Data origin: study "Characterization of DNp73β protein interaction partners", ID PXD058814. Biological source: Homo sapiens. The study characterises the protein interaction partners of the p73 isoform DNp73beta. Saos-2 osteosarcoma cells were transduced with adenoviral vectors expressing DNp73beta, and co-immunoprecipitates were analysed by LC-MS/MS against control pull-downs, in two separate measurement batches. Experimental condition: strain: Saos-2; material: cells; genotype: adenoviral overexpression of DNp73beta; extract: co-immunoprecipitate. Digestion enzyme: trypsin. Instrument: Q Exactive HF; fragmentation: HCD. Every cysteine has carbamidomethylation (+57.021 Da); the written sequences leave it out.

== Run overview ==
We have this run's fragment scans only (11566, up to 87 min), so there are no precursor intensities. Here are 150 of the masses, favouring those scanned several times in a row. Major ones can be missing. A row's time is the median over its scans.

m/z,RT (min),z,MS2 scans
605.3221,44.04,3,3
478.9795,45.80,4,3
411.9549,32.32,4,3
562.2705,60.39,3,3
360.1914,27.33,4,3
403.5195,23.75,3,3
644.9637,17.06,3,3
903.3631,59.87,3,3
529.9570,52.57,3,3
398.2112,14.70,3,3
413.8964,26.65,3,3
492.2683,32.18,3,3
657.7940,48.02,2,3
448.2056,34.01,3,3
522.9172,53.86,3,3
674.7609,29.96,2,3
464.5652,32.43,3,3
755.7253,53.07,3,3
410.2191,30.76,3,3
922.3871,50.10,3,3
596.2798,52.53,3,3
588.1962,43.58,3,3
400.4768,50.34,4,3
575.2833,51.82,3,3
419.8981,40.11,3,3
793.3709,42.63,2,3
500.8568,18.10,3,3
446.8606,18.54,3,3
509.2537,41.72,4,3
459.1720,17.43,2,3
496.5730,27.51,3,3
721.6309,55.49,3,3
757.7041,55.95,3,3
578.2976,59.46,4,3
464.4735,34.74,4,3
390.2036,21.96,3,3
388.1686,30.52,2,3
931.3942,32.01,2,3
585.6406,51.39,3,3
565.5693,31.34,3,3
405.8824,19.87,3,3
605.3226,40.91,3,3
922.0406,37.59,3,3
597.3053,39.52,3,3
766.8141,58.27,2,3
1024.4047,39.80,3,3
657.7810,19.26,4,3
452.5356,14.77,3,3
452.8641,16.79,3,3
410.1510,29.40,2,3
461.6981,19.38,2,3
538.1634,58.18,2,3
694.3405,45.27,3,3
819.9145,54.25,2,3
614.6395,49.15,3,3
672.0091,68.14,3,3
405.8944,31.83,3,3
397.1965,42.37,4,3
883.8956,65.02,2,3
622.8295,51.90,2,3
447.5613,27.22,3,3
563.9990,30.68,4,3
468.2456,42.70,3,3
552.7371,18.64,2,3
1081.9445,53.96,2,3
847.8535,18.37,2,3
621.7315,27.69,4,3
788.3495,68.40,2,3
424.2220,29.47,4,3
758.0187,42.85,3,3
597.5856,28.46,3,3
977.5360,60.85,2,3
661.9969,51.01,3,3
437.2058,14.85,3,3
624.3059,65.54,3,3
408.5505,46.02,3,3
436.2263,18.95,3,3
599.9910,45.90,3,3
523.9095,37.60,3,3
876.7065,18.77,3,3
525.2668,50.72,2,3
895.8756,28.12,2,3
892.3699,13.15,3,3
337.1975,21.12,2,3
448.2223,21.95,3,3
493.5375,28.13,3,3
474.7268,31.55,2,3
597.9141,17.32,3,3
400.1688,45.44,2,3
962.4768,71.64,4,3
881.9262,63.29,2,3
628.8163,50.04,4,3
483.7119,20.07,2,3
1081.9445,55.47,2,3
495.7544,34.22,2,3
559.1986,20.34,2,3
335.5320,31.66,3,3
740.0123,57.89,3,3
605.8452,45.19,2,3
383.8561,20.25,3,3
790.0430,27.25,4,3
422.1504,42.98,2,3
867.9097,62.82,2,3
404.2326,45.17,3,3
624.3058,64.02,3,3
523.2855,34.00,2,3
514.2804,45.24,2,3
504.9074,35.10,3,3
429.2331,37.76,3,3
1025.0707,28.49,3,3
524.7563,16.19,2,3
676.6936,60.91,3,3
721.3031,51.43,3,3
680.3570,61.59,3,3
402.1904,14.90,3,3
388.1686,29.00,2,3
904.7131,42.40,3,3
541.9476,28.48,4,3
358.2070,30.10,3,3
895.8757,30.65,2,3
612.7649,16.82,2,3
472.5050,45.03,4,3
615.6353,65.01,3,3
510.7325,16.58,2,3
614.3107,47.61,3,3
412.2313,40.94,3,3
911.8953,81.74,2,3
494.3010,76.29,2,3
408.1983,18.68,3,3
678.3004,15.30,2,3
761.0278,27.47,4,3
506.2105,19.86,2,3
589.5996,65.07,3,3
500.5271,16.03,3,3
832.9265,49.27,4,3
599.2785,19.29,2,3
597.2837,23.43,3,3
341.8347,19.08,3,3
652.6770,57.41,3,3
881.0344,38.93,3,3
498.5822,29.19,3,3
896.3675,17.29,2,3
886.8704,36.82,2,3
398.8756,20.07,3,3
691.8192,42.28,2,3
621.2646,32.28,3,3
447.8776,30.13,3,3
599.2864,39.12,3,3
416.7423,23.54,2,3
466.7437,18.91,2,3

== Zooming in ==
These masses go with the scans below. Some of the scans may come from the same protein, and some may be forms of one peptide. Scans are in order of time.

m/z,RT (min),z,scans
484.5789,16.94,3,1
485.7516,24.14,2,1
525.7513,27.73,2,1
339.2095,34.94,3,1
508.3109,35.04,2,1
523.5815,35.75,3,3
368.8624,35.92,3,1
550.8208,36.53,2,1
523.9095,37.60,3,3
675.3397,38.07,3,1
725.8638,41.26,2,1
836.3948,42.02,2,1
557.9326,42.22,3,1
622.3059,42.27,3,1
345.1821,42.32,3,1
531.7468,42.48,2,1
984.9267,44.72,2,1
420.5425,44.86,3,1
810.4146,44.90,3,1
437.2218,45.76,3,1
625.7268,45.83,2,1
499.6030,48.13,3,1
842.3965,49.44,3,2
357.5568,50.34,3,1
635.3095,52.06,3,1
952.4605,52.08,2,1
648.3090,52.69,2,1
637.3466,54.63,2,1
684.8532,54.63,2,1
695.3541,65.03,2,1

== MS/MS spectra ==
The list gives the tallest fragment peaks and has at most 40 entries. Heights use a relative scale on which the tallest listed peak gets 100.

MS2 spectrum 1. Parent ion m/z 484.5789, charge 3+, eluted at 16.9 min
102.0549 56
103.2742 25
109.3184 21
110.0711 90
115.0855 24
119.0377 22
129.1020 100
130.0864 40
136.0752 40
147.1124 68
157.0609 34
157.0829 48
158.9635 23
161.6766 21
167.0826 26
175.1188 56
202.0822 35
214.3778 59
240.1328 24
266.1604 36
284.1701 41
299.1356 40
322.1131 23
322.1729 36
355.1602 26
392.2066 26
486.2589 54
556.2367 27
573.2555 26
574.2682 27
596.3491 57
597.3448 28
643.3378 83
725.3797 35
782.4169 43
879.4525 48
Interpretation: SNEKNPGELAQHK (prob. 99%)
Peaks accounted for: 102.0549 immonium E, 110.0711 immonium H, 129.1020 y1-H2O, 130.0864 y1-NH3, 147.1124 y1, 202.0822 b2, 266.1604 y2-H2O, 284.1701 y2, 355.1602 b7-H2O^2, 556.2367 b5-NH3, 573.2555 b5, 596.3491 y5, 725.3797 y6, 782.4169 y7, 879.4525 y8

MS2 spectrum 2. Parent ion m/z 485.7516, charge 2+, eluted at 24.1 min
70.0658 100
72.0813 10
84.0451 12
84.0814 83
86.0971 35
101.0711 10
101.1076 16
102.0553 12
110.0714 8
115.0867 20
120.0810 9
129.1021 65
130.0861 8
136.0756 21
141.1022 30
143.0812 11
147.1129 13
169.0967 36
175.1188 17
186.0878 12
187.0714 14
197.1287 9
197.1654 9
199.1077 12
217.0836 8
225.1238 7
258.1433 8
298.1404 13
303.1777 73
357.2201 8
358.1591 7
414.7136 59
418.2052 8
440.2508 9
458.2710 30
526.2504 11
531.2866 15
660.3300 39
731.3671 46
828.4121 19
Interpretation: AAPAEIDQR (prob. 99%)
Peaks accounted for: 70.0658 immonium P, 84.0451 immonium E-H2O, 86.0971 immonium L/I, 101.0711 immonium Q, 102.0553 immonium E, 115.0867 a2, 141.1022 int. AP-CO, 143.0812 b2, 169.0967 int. AP, 175.1188 y1, 298.1404 int. PAE, 303.1777 y2, 358.1591 int. EID, 414.7136 y7^2, 418.2052 y3, 526.2504 int. PAEID, 531.2866 y4, 660.3300 y5, 731.3671 y6, 828.4121 y7

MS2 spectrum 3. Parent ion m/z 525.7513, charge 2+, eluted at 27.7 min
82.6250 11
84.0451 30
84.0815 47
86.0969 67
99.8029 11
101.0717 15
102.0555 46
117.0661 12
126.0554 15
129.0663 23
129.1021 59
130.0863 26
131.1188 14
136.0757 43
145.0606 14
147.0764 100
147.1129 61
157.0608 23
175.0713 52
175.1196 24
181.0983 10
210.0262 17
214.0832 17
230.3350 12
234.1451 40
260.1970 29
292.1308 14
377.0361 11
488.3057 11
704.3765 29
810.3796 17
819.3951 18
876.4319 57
Interpretation: SSGDTDEVLK (prob. 99%)
Peaks accounted for: 84.0451 immonium E-H2O, 84.0815 immonium K-NH3, 86.0969 immonium L/I, 102.0555 immonium E, 117.0661 int. SG-CO, 129.1021 y1-H2O, 130.0863 y1-NH3, 145.0606 int. SG, 147.0764 a2, 147.1129 y1, 157.0608 b2-H2O, 175.0713 b2, 214.0832 b3-H2O, 260.1970 y2, 488.3057 y4, 704.3765 y6, 876.4319 y8

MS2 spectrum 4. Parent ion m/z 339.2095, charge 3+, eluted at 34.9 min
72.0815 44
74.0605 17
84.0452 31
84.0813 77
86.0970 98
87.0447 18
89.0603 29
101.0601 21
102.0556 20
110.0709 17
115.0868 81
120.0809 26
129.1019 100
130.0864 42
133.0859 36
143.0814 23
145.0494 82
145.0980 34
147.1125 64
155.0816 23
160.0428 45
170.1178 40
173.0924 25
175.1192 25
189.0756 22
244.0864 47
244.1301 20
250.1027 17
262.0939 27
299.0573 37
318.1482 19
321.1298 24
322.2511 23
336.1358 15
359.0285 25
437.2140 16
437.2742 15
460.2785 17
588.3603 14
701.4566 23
Interpretation: AATALKDVVK (prob. 99%)
Peaks accounted for: 72.0815 immonium V, 74.0605 y1^2, 84.0813 immonium K-NH3, 86.0970 immonium L/I, 115.0868 a2, 129.1019 y1-H2O, 130.0864 y1-NH3, 143.0814 b2, 147.1125 y1, 244.1301 b3, 437.2742 y8^2, 460.2785 y4, 701.4566 y6

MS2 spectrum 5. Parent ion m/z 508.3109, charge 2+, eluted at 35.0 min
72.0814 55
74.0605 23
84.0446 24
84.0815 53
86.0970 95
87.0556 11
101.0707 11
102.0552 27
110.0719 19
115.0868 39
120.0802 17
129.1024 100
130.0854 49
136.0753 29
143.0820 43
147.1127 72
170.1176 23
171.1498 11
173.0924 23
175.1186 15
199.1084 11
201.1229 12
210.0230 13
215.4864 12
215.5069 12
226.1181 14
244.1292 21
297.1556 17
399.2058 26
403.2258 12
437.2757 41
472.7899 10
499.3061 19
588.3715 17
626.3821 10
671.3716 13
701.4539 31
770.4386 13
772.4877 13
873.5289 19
Same neutral mass as scan 4, in a different charge state and at about the same time. Recurring here: that scan's b2, b3, y1, y6 and y8^2.
Interpretation: AATALKDVVK (prob. 99%)
Peaks accounted for: 72.0814 immonium V, 74.0605 immonium T, 84.0815 immonium K-NH3, 86.0970 immonium L/I, 115.0868 a2, 129.1024 y1-H2O, 130.0854 y1-NH3, 143.0820 b2, 147.1127 y1, 173.0924 int. AT, 226.1181 b3-H2O, 244.1292 b3, 297.1556 b4-H2O, 437.2757 y8^2, 472.7899 y9^2, 499.3061 p-H2O^2, 588.3715 y5, 671.3716 b7, 701.4539 y6, 770.4386 b8, 772.4877 y7, 873.5289 y8

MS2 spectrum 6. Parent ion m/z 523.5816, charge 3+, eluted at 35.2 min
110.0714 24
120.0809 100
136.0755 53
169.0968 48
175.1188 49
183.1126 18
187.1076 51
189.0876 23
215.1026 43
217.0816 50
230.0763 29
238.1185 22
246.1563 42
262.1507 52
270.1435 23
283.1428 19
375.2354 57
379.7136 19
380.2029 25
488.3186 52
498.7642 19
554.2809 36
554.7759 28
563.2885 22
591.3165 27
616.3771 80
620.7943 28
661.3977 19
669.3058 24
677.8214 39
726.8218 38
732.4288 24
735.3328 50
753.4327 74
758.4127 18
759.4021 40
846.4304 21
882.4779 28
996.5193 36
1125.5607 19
Interpretation: VDNDENEHQLSLR (prob. 99%)
Peaks accounted for: 110.0714 immonium H, 175.1188 y1, 187.1076 a2, 215.1026 b2, 230.0763 int. DN, 375.2354 y3, 488.3186 y4, 498.7642 y8^2, 554.2809 y9-H2O^2, 554.7759 y9-NH3^2, 563.2885 y9^2, 616.3771 y5, 620.7943 y10^2, 669.3058 y11-NH3^2, 677.8214 y11^2, 726.8218 y12-NH3^2, 735.3328 y12^2, 753.4327 y6, 882.4779 y7, 996.5193 y8, 1125.5607 y9

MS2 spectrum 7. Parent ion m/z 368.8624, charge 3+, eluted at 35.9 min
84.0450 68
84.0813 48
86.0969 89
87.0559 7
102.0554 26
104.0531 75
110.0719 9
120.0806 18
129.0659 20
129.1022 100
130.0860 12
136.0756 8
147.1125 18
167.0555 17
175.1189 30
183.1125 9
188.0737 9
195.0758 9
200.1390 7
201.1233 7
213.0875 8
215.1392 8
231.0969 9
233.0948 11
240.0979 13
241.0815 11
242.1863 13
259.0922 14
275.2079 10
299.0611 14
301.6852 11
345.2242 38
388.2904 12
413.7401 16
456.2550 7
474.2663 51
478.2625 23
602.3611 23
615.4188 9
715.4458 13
Interpretation: MEELKEGLR (prob. 99%)
Peaks accounted for: 84.0450 immonium E-H2O, 84.0813 immonium K-NH3, 86.0969 immonium L/I, 102.0554 immonium E, 104.0531 immonium M, 175.1189 y1, 231.0969 int. EE-CO, 233.0948 a2, 241.0815 int. EE-H2O, 242.1863 int. LK, 259.0922 int. EE, 301.6852 y5^2, 345.2242 y3, 413.7401 y7-H2O^2, 456.2550 y4-H2O, 474.2663 y4, 478.2625 y8-H2O^2, 602.3611 y5, 715.4458 y6

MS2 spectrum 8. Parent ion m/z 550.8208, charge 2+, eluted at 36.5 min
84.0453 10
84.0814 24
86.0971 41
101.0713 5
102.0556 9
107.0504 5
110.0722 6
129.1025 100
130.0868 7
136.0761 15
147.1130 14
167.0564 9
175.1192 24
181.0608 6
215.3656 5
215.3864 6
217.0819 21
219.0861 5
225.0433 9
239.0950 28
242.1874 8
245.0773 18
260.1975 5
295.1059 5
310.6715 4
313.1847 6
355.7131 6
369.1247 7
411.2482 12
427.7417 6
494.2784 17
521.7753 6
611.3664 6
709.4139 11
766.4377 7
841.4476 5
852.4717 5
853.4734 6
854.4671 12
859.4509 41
Interpretation: none found

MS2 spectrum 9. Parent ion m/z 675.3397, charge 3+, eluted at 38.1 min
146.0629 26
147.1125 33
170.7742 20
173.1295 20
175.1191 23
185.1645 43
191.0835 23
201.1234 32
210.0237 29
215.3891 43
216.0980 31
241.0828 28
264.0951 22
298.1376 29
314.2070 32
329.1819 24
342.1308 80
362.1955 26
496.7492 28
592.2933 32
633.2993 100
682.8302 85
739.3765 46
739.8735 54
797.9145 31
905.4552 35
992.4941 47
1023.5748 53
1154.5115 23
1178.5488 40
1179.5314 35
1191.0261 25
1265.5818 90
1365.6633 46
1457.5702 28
Interpretation: MSQSIIVSGESGAGKTENTK (prob. 90%)
Peaks accounted for: 147.1125 y1, 191.0835 a2, 201.1234 int. SI, 216.0980 int. SQ, 314.2070 int. SII, 329.1819 int. QSI, 362.1955 y3, 496.7492 y10^2, 592.2933 y5, 633.2993 y13^2, 682.8302 y14^2, 739.3765 y15^2, 739.8735 y15^2 iso1, 905.4552 y9, 992.4941 y10, 1178.5488 y12, 1265.5818 y13

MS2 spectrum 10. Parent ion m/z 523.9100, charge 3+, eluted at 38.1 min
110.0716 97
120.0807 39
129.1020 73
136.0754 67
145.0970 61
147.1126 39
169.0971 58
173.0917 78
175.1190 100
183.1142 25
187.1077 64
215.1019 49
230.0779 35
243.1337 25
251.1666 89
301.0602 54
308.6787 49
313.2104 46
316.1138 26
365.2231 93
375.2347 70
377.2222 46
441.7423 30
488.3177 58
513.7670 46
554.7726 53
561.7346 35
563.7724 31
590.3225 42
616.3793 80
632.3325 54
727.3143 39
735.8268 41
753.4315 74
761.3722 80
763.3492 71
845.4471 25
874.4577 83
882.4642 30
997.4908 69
Against scan 6, this peptide measures about 0.99 Da heavier. Recurring here: that scan's b2, y1, y3, y4, y5, y6 and y7. Shifted by that mass, divided by the ion's charge: that scan's y8 to 997.4908, y9^2 to 563.7724, y12^2 to 735.8268.
Interpretation: VDNDEN[Deamidated]EHQLSLR (prob. 95%)
Peaks accounted for: 110.0716 immonium H, 175.1190 y1, 187.1077 a2, 215.1019 b2, 230.0779 int. DN, 375.2347 y3, 377.2222 y6^2, 441.7423 y7^2, 488.3177 y4, 554.7726 y9-H2O^2, 563.7724 y9^2, 616.3793 y5, 727.3143 y12-NH3^2, 735.8268 y12^2, 753.4315 y6, 882.4642 y7, 997.4908 y8

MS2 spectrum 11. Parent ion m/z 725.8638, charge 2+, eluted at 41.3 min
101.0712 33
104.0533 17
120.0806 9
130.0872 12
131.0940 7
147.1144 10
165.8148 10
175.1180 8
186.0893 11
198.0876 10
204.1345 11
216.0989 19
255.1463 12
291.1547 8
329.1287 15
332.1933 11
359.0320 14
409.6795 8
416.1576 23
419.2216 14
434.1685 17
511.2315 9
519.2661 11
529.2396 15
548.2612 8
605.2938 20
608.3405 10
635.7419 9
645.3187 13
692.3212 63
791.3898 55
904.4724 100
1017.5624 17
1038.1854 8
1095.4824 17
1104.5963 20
Interpretation: MSQSIIVSGESGAGK (prob. 99%)
Peaks accounted for: 101.0712 immonium Q, 104.0533 immonium M, 130.0872 y1-NH3, 147.1144 y1, 186.0893 int. GAG, 198.0876 int. SQ-H2O, 204.1345 y2, 216.0989 int. SQ, 329.1287 b3-H2O, 332.1933 y4, 416.1576 b4-H2O, 419.2216 y5, 434.1685 b4, 529.2396 b5-H2O, 548.2612 y6, 605.2938 y7, 692.3212 y8, 791.3898 y9, 904.4724 y10, 1017.5624 y11, 1104.5963 y12

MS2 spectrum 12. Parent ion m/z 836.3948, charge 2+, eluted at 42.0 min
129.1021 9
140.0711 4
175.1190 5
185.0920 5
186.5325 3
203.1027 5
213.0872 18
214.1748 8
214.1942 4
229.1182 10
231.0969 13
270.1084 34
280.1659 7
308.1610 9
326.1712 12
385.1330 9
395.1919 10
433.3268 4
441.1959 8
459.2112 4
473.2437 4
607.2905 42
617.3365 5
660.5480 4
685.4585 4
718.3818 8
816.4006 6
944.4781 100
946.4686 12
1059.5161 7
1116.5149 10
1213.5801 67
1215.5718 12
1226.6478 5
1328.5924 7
Interpretation: ETLDPGDPETNNTIR (prob. 99%)
Peaks accounted for: 175.1190 y1, 203.1027 a2, 213.0872 b2-H2O, 229.1182 int. LD, 231.0969 b2, 270.1084 int. DPG, 326.1712 b3-H2O, 385.1330 int. DPGD, 441.1959 b4-H2O, 459.2112 b4, 607.2905 y11^2, 617.3365 y5, 718.3818 y6, 944.4781 y8, 1059.5161 y9, 1116.5149 y10, 1213.5801 y11, 1328.5924 y12

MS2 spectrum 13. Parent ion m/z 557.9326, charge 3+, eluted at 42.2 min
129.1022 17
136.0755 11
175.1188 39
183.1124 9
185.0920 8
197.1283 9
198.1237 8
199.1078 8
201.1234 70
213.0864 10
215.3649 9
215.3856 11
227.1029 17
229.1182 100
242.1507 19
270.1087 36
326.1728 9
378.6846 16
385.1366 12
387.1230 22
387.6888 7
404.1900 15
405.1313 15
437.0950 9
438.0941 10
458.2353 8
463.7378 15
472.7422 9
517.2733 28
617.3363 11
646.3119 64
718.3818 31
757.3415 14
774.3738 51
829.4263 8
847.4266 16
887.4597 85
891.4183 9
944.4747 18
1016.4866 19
The same neutral mass as scan 12, in a different charge state and at about the same time. The peaks in common include scan 12's y1, y5, y6 and y8.
Interpretation: ETLDPGDPETNNTIR (prob. 90%)
Peaks accounted for: 175.1188 y1, 213.0864 b2-H2O, 326.1728 b3-H2O, 463.7378 y8-H2O^2, 472.7422 y8^2, 617.3363 y5, 718.3818 y6, 847.4266 y7, 944.4747 y8

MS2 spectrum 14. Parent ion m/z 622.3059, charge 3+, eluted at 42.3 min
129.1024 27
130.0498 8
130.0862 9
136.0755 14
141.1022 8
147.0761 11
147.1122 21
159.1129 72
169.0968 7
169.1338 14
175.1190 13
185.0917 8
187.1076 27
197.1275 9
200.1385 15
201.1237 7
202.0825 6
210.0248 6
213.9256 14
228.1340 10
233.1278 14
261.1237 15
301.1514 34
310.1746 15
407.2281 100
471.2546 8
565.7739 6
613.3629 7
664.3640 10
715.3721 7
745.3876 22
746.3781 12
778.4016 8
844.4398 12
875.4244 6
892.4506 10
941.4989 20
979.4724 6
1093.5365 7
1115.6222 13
Interpretation: SVNLTEQNSNNSAVPYK (prob. 99%)
Peaks accounted for: 129.1024 y1-H2O, 130.0862 y1-NH3, 136.0755 immonium Y, 147.0761 y2-NH3^2, 147.1122 y1, 159.1129 a2, 169.0968 b2-H2O, 169.1338 int. VP-CO, 187.1076 b2, 197.1275 int. VP, 200.1385 int. NL-CO, 202.0825 int. NS, 228.1340 int. NL, 233.1278 int. PY-CO, 261.1237 int. PY, 301.1514 b3, 310.1746 y2, 407.2281 y3, 664.3640 y6, 778.4016 y7, 875.4244 y8-NH3, 892.4506 y8, 979.4724 y9, 1093.5365 y10

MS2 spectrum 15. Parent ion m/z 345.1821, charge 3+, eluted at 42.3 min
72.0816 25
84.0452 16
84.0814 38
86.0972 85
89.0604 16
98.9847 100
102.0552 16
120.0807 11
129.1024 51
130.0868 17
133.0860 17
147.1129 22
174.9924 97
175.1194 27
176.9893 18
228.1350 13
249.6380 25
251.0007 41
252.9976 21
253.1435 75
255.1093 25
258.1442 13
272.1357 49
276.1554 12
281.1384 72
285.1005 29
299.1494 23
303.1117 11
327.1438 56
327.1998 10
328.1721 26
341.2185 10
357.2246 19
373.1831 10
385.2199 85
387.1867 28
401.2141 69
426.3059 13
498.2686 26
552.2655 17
Interpretation: DRLPFEEK (prob. 99%)
Peaks accounted for: 84.0452 immonium E-H2O, 84.0814 immonium K-NH3, 86.0972 immonium L/I, 102.0552 immonium E, 120.0807 immonium F, 129.1024 y1-H2O, 130.0868 y1-NH3, 147.1129 y1, 255.1093 b2-NH3, 258.1442 y2-H2O, 272.1357 b2, 276.1554 y2, 357.2246 a3, 385.2199 b3, 387.1867 y3-H2O, 552.2655 y4

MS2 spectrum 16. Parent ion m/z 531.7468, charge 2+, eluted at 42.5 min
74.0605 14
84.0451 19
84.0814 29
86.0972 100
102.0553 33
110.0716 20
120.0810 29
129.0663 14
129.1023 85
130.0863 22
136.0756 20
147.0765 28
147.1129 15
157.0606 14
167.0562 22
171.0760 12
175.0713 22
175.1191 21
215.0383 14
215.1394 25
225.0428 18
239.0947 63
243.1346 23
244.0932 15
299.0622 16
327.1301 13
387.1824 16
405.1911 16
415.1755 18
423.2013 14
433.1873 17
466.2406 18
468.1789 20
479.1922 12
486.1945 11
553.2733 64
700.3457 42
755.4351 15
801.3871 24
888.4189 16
Interpretation: SSSTFSFSGR (prob. 99%)
Peaks accounted for: 74.0605 immonium T, 120.0810 immonium F, 147.0765 a2, 157.0606 b2-H2O, 175.0713 b2, 175.1191 y1, 244.0932 b3-H2O, 466.2406 y4, 553.2733 y5, 700.3457 y6, 801.3871 y7, 888.4189 y8

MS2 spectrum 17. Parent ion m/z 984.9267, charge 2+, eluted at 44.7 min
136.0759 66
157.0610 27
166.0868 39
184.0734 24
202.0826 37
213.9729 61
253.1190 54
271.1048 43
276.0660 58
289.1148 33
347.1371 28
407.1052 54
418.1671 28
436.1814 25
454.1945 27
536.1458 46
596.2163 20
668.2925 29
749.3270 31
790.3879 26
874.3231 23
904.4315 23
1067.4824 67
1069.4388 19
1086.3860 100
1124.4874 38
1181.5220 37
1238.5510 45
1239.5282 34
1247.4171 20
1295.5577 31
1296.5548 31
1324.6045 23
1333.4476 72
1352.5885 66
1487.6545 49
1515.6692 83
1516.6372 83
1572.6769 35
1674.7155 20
Interpretation: none found

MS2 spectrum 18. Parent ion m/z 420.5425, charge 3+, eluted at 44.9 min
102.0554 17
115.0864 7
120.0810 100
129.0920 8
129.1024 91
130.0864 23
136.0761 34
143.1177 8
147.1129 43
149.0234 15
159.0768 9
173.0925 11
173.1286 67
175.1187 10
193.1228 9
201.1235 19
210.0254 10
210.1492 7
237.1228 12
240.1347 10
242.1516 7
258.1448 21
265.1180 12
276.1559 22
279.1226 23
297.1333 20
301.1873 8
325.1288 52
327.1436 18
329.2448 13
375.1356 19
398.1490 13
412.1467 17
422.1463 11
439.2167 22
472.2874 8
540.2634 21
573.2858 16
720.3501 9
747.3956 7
Interpretation: SLKDEFTYEK (prob. 99%)
Peaks accounted for: 102.0554 immonium E, 120.0810 immonium F, 129.1024 y1-H2O, 130.0864 y1-NH3, 136.0761 immonium Y, 147.1129 y1, 173.1286 a2, 201.1235 b2, 237.1228 int. TY-CO, 258.1448 y2-H2O, 265.1180 int. TY, 276.1559 y2, 439.2167 y3, 540.2634 y4, 573.2858 b5, 720.3501 b6

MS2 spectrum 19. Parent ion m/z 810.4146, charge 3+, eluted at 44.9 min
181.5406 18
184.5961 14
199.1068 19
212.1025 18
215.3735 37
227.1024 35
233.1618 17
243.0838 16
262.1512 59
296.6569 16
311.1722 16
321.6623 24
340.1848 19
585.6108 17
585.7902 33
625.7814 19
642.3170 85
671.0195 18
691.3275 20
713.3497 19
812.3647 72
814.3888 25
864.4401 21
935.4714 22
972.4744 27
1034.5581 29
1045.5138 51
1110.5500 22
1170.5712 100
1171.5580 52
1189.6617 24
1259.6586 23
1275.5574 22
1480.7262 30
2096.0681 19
Interpretation: IPEPESPAKPNVPTASTAPPADSR (prob. 90%)
Peaks accounted for: 199.1068 int. PT, 212.1025 int. PN, 227.1024 int. PE, 262.1512 y2, 311.1722 int. PNV, 321.6623 y6^2, 340.1848 b3, 585.7902 y12^2, 642.3170 y6, 713.3497 y7, 814.3888 y8, 972.4744 y10, 1045.5138 y21^2, 1170.5712 y12, 1259.6586 b12, 1480.7262 y15

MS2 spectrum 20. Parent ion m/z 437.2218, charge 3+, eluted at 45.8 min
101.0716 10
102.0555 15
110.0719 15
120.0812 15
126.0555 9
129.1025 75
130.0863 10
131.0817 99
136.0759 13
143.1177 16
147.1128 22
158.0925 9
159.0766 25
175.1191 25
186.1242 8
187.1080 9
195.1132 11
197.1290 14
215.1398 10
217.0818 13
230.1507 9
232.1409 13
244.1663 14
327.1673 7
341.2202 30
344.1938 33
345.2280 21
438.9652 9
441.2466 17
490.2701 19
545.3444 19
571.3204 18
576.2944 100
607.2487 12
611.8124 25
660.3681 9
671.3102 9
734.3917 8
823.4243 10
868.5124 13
Interpretation: SAGDRYDSLLGR (prob. 99%)
Peaks accounted for: 131.0817 a2, 136.0759 immonium Y, 158.0925 y1-NH3, 159.0766 b2, 175.1191 y1, 232.1409 y2, 345.2280 y3, 490.2701 y8^2, 545.3444 y5, 576.2944 y10^2, 611.8124 y11^2, 660.3681 y6, 823.4243 y7

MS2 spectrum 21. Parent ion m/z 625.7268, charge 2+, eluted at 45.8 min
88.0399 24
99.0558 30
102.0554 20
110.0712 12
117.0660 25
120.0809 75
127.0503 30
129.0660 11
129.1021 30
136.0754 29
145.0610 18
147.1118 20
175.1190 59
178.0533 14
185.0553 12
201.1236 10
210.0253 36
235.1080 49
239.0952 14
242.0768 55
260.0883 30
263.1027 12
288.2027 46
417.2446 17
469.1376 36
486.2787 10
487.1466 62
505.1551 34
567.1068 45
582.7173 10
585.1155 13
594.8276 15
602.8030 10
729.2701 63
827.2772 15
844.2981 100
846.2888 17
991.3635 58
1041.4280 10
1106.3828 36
Interpretation: no peptide assigned

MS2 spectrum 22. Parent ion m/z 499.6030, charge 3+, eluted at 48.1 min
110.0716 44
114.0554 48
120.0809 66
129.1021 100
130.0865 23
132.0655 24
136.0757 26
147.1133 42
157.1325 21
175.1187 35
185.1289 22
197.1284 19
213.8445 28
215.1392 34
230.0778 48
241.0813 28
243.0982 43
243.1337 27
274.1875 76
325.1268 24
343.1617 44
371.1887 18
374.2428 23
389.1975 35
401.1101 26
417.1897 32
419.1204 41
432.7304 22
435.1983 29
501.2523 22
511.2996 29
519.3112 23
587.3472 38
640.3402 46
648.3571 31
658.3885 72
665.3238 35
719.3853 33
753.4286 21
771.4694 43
Interpretation: KTGSYGALAEITASK (prob. 90%)
Peaks accounted for: 129.1021 y1-H2O, 130.0865 y1-NH3, 136.0757 immonium Y, 147.1133 y1, 389.1975 y4-NH3, 519.3112 y5, 648.3571 y6, 665.3238 b7, 719.3853 y7

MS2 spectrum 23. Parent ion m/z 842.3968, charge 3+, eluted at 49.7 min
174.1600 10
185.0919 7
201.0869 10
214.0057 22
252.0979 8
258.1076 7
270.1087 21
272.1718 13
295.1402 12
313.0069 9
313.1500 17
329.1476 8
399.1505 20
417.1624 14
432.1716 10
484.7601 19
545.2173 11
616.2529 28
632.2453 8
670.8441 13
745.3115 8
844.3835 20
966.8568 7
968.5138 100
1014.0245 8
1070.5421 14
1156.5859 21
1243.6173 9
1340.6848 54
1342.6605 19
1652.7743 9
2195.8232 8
Interpretation: [Acetyl]-ASSEQAEQPSQPSSTPGSENVLPR (prob. 90%)
Peaks accounted for: 185.0919 int. PS, 201.0869 b2, 258.1076 int. EQ, 270.1087 b3-H2O, 272.1718 y2, 295.1402 int. QPS-H2O, 313.1500 int. QPS, 329.1476 int. EQA, 399.1505 b4-H2O, 417.1624 b4, 432.1716 int. SSEQ, 484.7601 y9^2, 545.2173 b5, 616.2529 b6, 670.8441 y13^2, 745.3115 b7, 968.5138 y9, 1156.5859 y11, 1243.6173 y12, 1340.6848 y13

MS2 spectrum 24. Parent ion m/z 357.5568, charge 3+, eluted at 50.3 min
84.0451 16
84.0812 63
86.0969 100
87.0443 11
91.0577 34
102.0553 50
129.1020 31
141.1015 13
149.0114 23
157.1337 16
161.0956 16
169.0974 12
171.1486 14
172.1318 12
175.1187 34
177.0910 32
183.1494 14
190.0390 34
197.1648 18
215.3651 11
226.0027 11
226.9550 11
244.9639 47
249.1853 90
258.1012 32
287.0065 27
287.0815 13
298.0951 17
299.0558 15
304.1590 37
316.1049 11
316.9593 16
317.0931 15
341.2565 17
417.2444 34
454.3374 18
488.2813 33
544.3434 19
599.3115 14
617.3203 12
Interpretation: KVLLEAIER (prob. 99%)
Peaks accounted for: 84.0451 immonium E-H2O, 84.0812 immonium K-NH3, 86.0969 immonium L/I, 102.0553 immonium E, 175.1187 y1, 304.1590 y2, 341.2565 b3, 417.2444 y3, 454.3374 b4, 488.2813 y4, 599.3115 y5-H2O, 617.3203 y5

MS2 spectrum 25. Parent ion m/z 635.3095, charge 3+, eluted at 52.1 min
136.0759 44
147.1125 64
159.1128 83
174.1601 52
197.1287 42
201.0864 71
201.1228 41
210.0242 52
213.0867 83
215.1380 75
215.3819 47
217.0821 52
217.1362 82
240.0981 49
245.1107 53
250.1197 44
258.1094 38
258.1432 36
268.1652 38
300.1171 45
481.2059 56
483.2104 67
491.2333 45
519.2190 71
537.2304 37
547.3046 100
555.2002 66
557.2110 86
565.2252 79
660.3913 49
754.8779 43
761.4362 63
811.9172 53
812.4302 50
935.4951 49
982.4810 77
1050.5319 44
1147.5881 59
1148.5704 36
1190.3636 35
Interpretation: ELAEQGEPDSSTLSLAEK (prob. 90%)
Peaks accounted for: 147.1125 y1, 215.1380 a2, 258.1432 y2-H2O, 300.1171 int. PDS, 547.3046 y5, 660.3913 y6, 761.4362 y7, 935.4951 y9, 1050.5319 y10, 1147.5881 y11

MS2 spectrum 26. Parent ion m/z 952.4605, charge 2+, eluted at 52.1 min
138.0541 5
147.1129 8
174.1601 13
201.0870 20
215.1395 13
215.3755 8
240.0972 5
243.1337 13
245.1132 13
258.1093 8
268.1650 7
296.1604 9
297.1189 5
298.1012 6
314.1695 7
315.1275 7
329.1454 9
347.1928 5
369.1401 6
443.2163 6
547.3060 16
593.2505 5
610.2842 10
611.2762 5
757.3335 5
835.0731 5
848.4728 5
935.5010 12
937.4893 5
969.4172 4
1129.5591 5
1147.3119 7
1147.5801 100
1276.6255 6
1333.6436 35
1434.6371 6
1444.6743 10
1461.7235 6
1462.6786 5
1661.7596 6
The same neutral mass as scan 25, in a different charge state and at about the same time. Recurring here: that scan's y1, y5, y9 and y11.
Interpretation: ELAEQGEPDSSTLSLAEK (prob. 99%)
Peaks accounted for: 147.1129 y1, 201.0870 int. AE, 215.1395 a2, 240.0972 int. EQ-H2O, 243.1337 b2, 258.1093 int. EQ, 296.1604 b3-H2O, 297.1189 int. EQG-H2O, 314.1695 b3, 315.1275 int. EQG, 329.1454 int. AEQ, 347.1928 y3, 443.2163 b4, 547.3060 y5, 610.2842 b6-H2O, 611.2762 b6-NH3, 757.3335 b7, 848.4728 y8, 935.5010 y9, 969.4172 b9, 1129.5591 y11-H2O, 1147.5801 y11, 1276.6255 y12, 1333.6436 y13, 1444.6743 y14-NH3, 1461.7235 y14, 1661.7596 y16

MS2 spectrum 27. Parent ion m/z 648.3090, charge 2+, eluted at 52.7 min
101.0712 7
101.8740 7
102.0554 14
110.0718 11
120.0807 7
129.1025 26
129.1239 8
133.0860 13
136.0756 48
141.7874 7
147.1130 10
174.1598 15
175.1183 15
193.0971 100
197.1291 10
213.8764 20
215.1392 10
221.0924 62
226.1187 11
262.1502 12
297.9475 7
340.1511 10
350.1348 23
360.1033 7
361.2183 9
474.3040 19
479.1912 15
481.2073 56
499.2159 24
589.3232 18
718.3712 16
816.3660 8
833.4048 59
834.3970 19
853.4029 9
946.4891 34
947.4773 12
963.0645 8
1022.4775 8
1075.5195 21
Interpretation: GYEIDEDIVSR (prob. 99%)
Peaks accounted for: 102.0554 immonium E, 136.0756 immonium Y, 175.1183 y1, 193.0971 a2, 221.0924 b2, 262.1502 y2, 350.1348 b3, 360.1033 int. DED, 361.2183 y3, 474.3040 y4, 589.3232 y5, 718.3712 y6, 816.3660 y7-NH3, 833.4048 y7, 946.4891 y8, 1075.5195 y9

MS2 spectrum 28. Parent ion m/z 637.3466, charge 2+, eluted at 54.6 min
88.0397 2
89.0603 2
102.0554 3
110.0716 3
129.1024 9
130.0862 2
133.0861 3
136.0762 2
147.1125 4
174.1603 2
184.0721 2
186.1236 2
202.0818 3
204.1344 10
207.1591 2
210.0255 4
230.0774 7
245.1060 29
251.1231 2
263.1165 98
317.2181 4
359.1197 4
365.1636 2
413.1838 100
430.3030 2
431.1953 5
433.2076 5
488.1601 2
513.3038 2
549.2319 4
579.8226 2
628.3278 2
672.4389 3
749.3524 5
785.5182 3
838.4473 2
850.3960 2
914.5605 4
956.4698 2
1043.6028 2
Interpretation: no reliable match

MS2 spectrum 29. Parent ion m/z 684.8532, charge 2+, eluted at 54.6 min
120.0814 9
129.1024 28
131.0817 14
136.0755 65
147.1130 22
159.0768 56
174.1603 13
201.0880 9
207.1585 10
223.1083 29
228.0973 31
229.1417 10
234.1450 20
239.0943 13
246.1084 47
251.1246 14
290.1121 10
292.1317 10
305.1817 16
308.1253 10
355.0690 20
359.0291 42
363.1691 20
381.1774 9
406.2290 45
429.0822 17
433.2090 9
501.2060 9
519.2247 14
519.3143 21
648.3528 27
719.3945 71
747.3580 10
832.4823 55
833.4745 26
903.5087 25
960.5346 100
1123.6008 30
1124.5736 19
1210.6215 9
Compared with scan 22, the neutral mass is about 128.10 Da lighter. Shared peaks include that scan's y1, y5, y6 and y7.
Interpretation: TGSYGALAEITASK (prob. 99%)
Peaks accounted for: 129.1024 y1-H2O, 131.0817 a2, 136.0755 immonium Y, 147.1130 y1, 159.0768 b2, 201.0880 int. AE, 228.0973 b3-H2O, 234.1450 y2, 246.1084 b3, 290.1121 int. GSY-H2O, 292.1317 int. YGA, 305.1817 y3, 308.1253 int. GSY, 406.2290 y4, 519.2247 b6-H2O, 519.3143 y5, 648.3528 y6, 719.3945 y7, 832.4823 y8, 903.5087 y9, 960.5346 y10, 1123.6008 y11, 1210.6215 y12

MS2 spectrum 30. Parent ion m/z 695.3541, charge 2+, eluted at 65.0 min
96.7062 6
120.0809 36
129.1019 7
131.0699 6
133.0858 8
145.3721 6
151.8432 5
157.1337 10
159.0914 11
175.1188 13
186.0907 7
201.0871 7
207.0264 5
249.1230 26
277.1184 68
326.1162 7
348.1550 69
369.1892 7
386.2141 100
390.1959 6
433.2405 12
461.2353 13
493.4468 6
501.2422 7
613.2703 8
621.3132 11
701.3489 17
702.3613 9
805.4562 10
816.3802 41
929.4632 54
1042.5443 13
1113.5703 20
Interpretation: FEAILDTVDPNR (prob. 99%)
Peaks accounted for: 120.0809 immonium F, 175.1188 y1, 201.0871 int. EA, 249.1230 a2, 277.1184 b2, 348.1550 b3, 369.1892 y3-NH3, 386.2141 y3, 433.2405 a4, 461.2353 b4, 501.2422 y4, 701.3489 y6, 816.3802 y7, 929.4632 y8, 1042.5443 y9, 1113.5703 y10

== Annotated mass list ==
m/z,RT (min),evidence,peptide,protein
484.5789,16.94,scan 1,SNEKNPGELAQHK,SVIL
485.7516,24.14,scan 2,AAPAEIDQR,SATB2
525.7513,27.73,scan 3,SSGDTDEVLK,PPP1R12A
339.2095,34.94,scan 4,AATALKDVVK,PDIA6
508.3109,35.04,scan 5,AATALKDVVK,PDIA6
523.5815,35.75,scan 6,VDNDENEHQLSLR,NPM1
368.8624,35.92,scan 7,MEELKEGLR,LRRFIP2
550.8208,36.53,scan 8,unassigned,-
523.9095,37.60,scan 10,VDNDEN[Deamidated]EHQLSLR,NPM1
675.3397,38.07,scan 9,MSQSIIVSGESGAGKTENTK,MYO6
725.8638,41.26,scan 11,MSQSIIVSGESGAGK,MYO6
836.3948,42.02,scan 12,ETLDPGDPETNNTIR,PRPF39
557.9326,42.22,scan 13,ETLDPGDPETNNTIR,PRPF39
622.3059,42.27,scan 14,SVNLTEQNSNNSAVPYK,SVIL
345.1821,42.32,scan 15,DRLPFEEK,SVIL
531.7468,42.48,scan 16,SSSTFSFSGR,SVIL
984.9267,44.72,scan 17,unassigned,-
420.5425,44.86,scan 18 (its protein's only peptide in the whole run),SLKDEFTYEK,RNF13 (rests on one peptide)
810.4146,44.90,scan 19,IPEPESPAKPNVPTASTAPPADSR,PPP1R12C
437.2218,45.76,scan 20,SAGDRYDSLLGR,PPP1R12A
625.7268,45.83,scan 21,unassigned,-
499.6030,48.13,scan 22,KTGSYGALAEITASK,PPP1R12A
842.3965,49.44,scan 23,[Acetyl]-ASSEQAEQPSQPSSTPGSENVLPR,PEX14
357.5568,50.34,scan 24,KVLLEAIER,PRPF39
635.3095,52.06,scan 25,ELAEQGEPDSSTLSLAEK,SVIL
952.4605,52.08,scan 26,ELAEQGEPDSSTLSLAEK,SVIL
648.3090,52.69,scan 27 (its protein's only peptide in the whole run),GYEIDEDIVSR,TOR1A (rests on one peptide)
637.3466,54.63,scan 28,unassigned,-
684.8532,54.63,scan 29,TGSYGALAEITASK,PPP1R12A
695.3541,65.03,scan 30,FEAILDTVDPNR,SPTAN1

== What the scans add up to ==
- Scans 1, 14, 15, 16, 25 and 26: 5 peptides of Supervillin (SVIL, O95425). These scans cover residues 226-235, 801-818, 1033-1040, 1425-1441 and 1688-1700 of its 2214 residues.
- Scans 3, 20, 22 and 29: 4 peptides of Protein phosphatase 1 regulatory subunit 12A (PPP1R12A, O14974). These scans cover residues 49-58, 442-456 and 896-907 of its 1030 residues.
- Scans 9 and 11: 2 peptides of Unconventional myosin-VI (MYO6, Q9UM54). These scans cover residues 143-162 of its 1294 residues.
- Scans 12, 13 and 24: 2 peptides of Pre-mRNA-processing factor 39 (PRPF39, Q86UA1). These scans cover residues 175-189 and 514-522 of its 669 residues.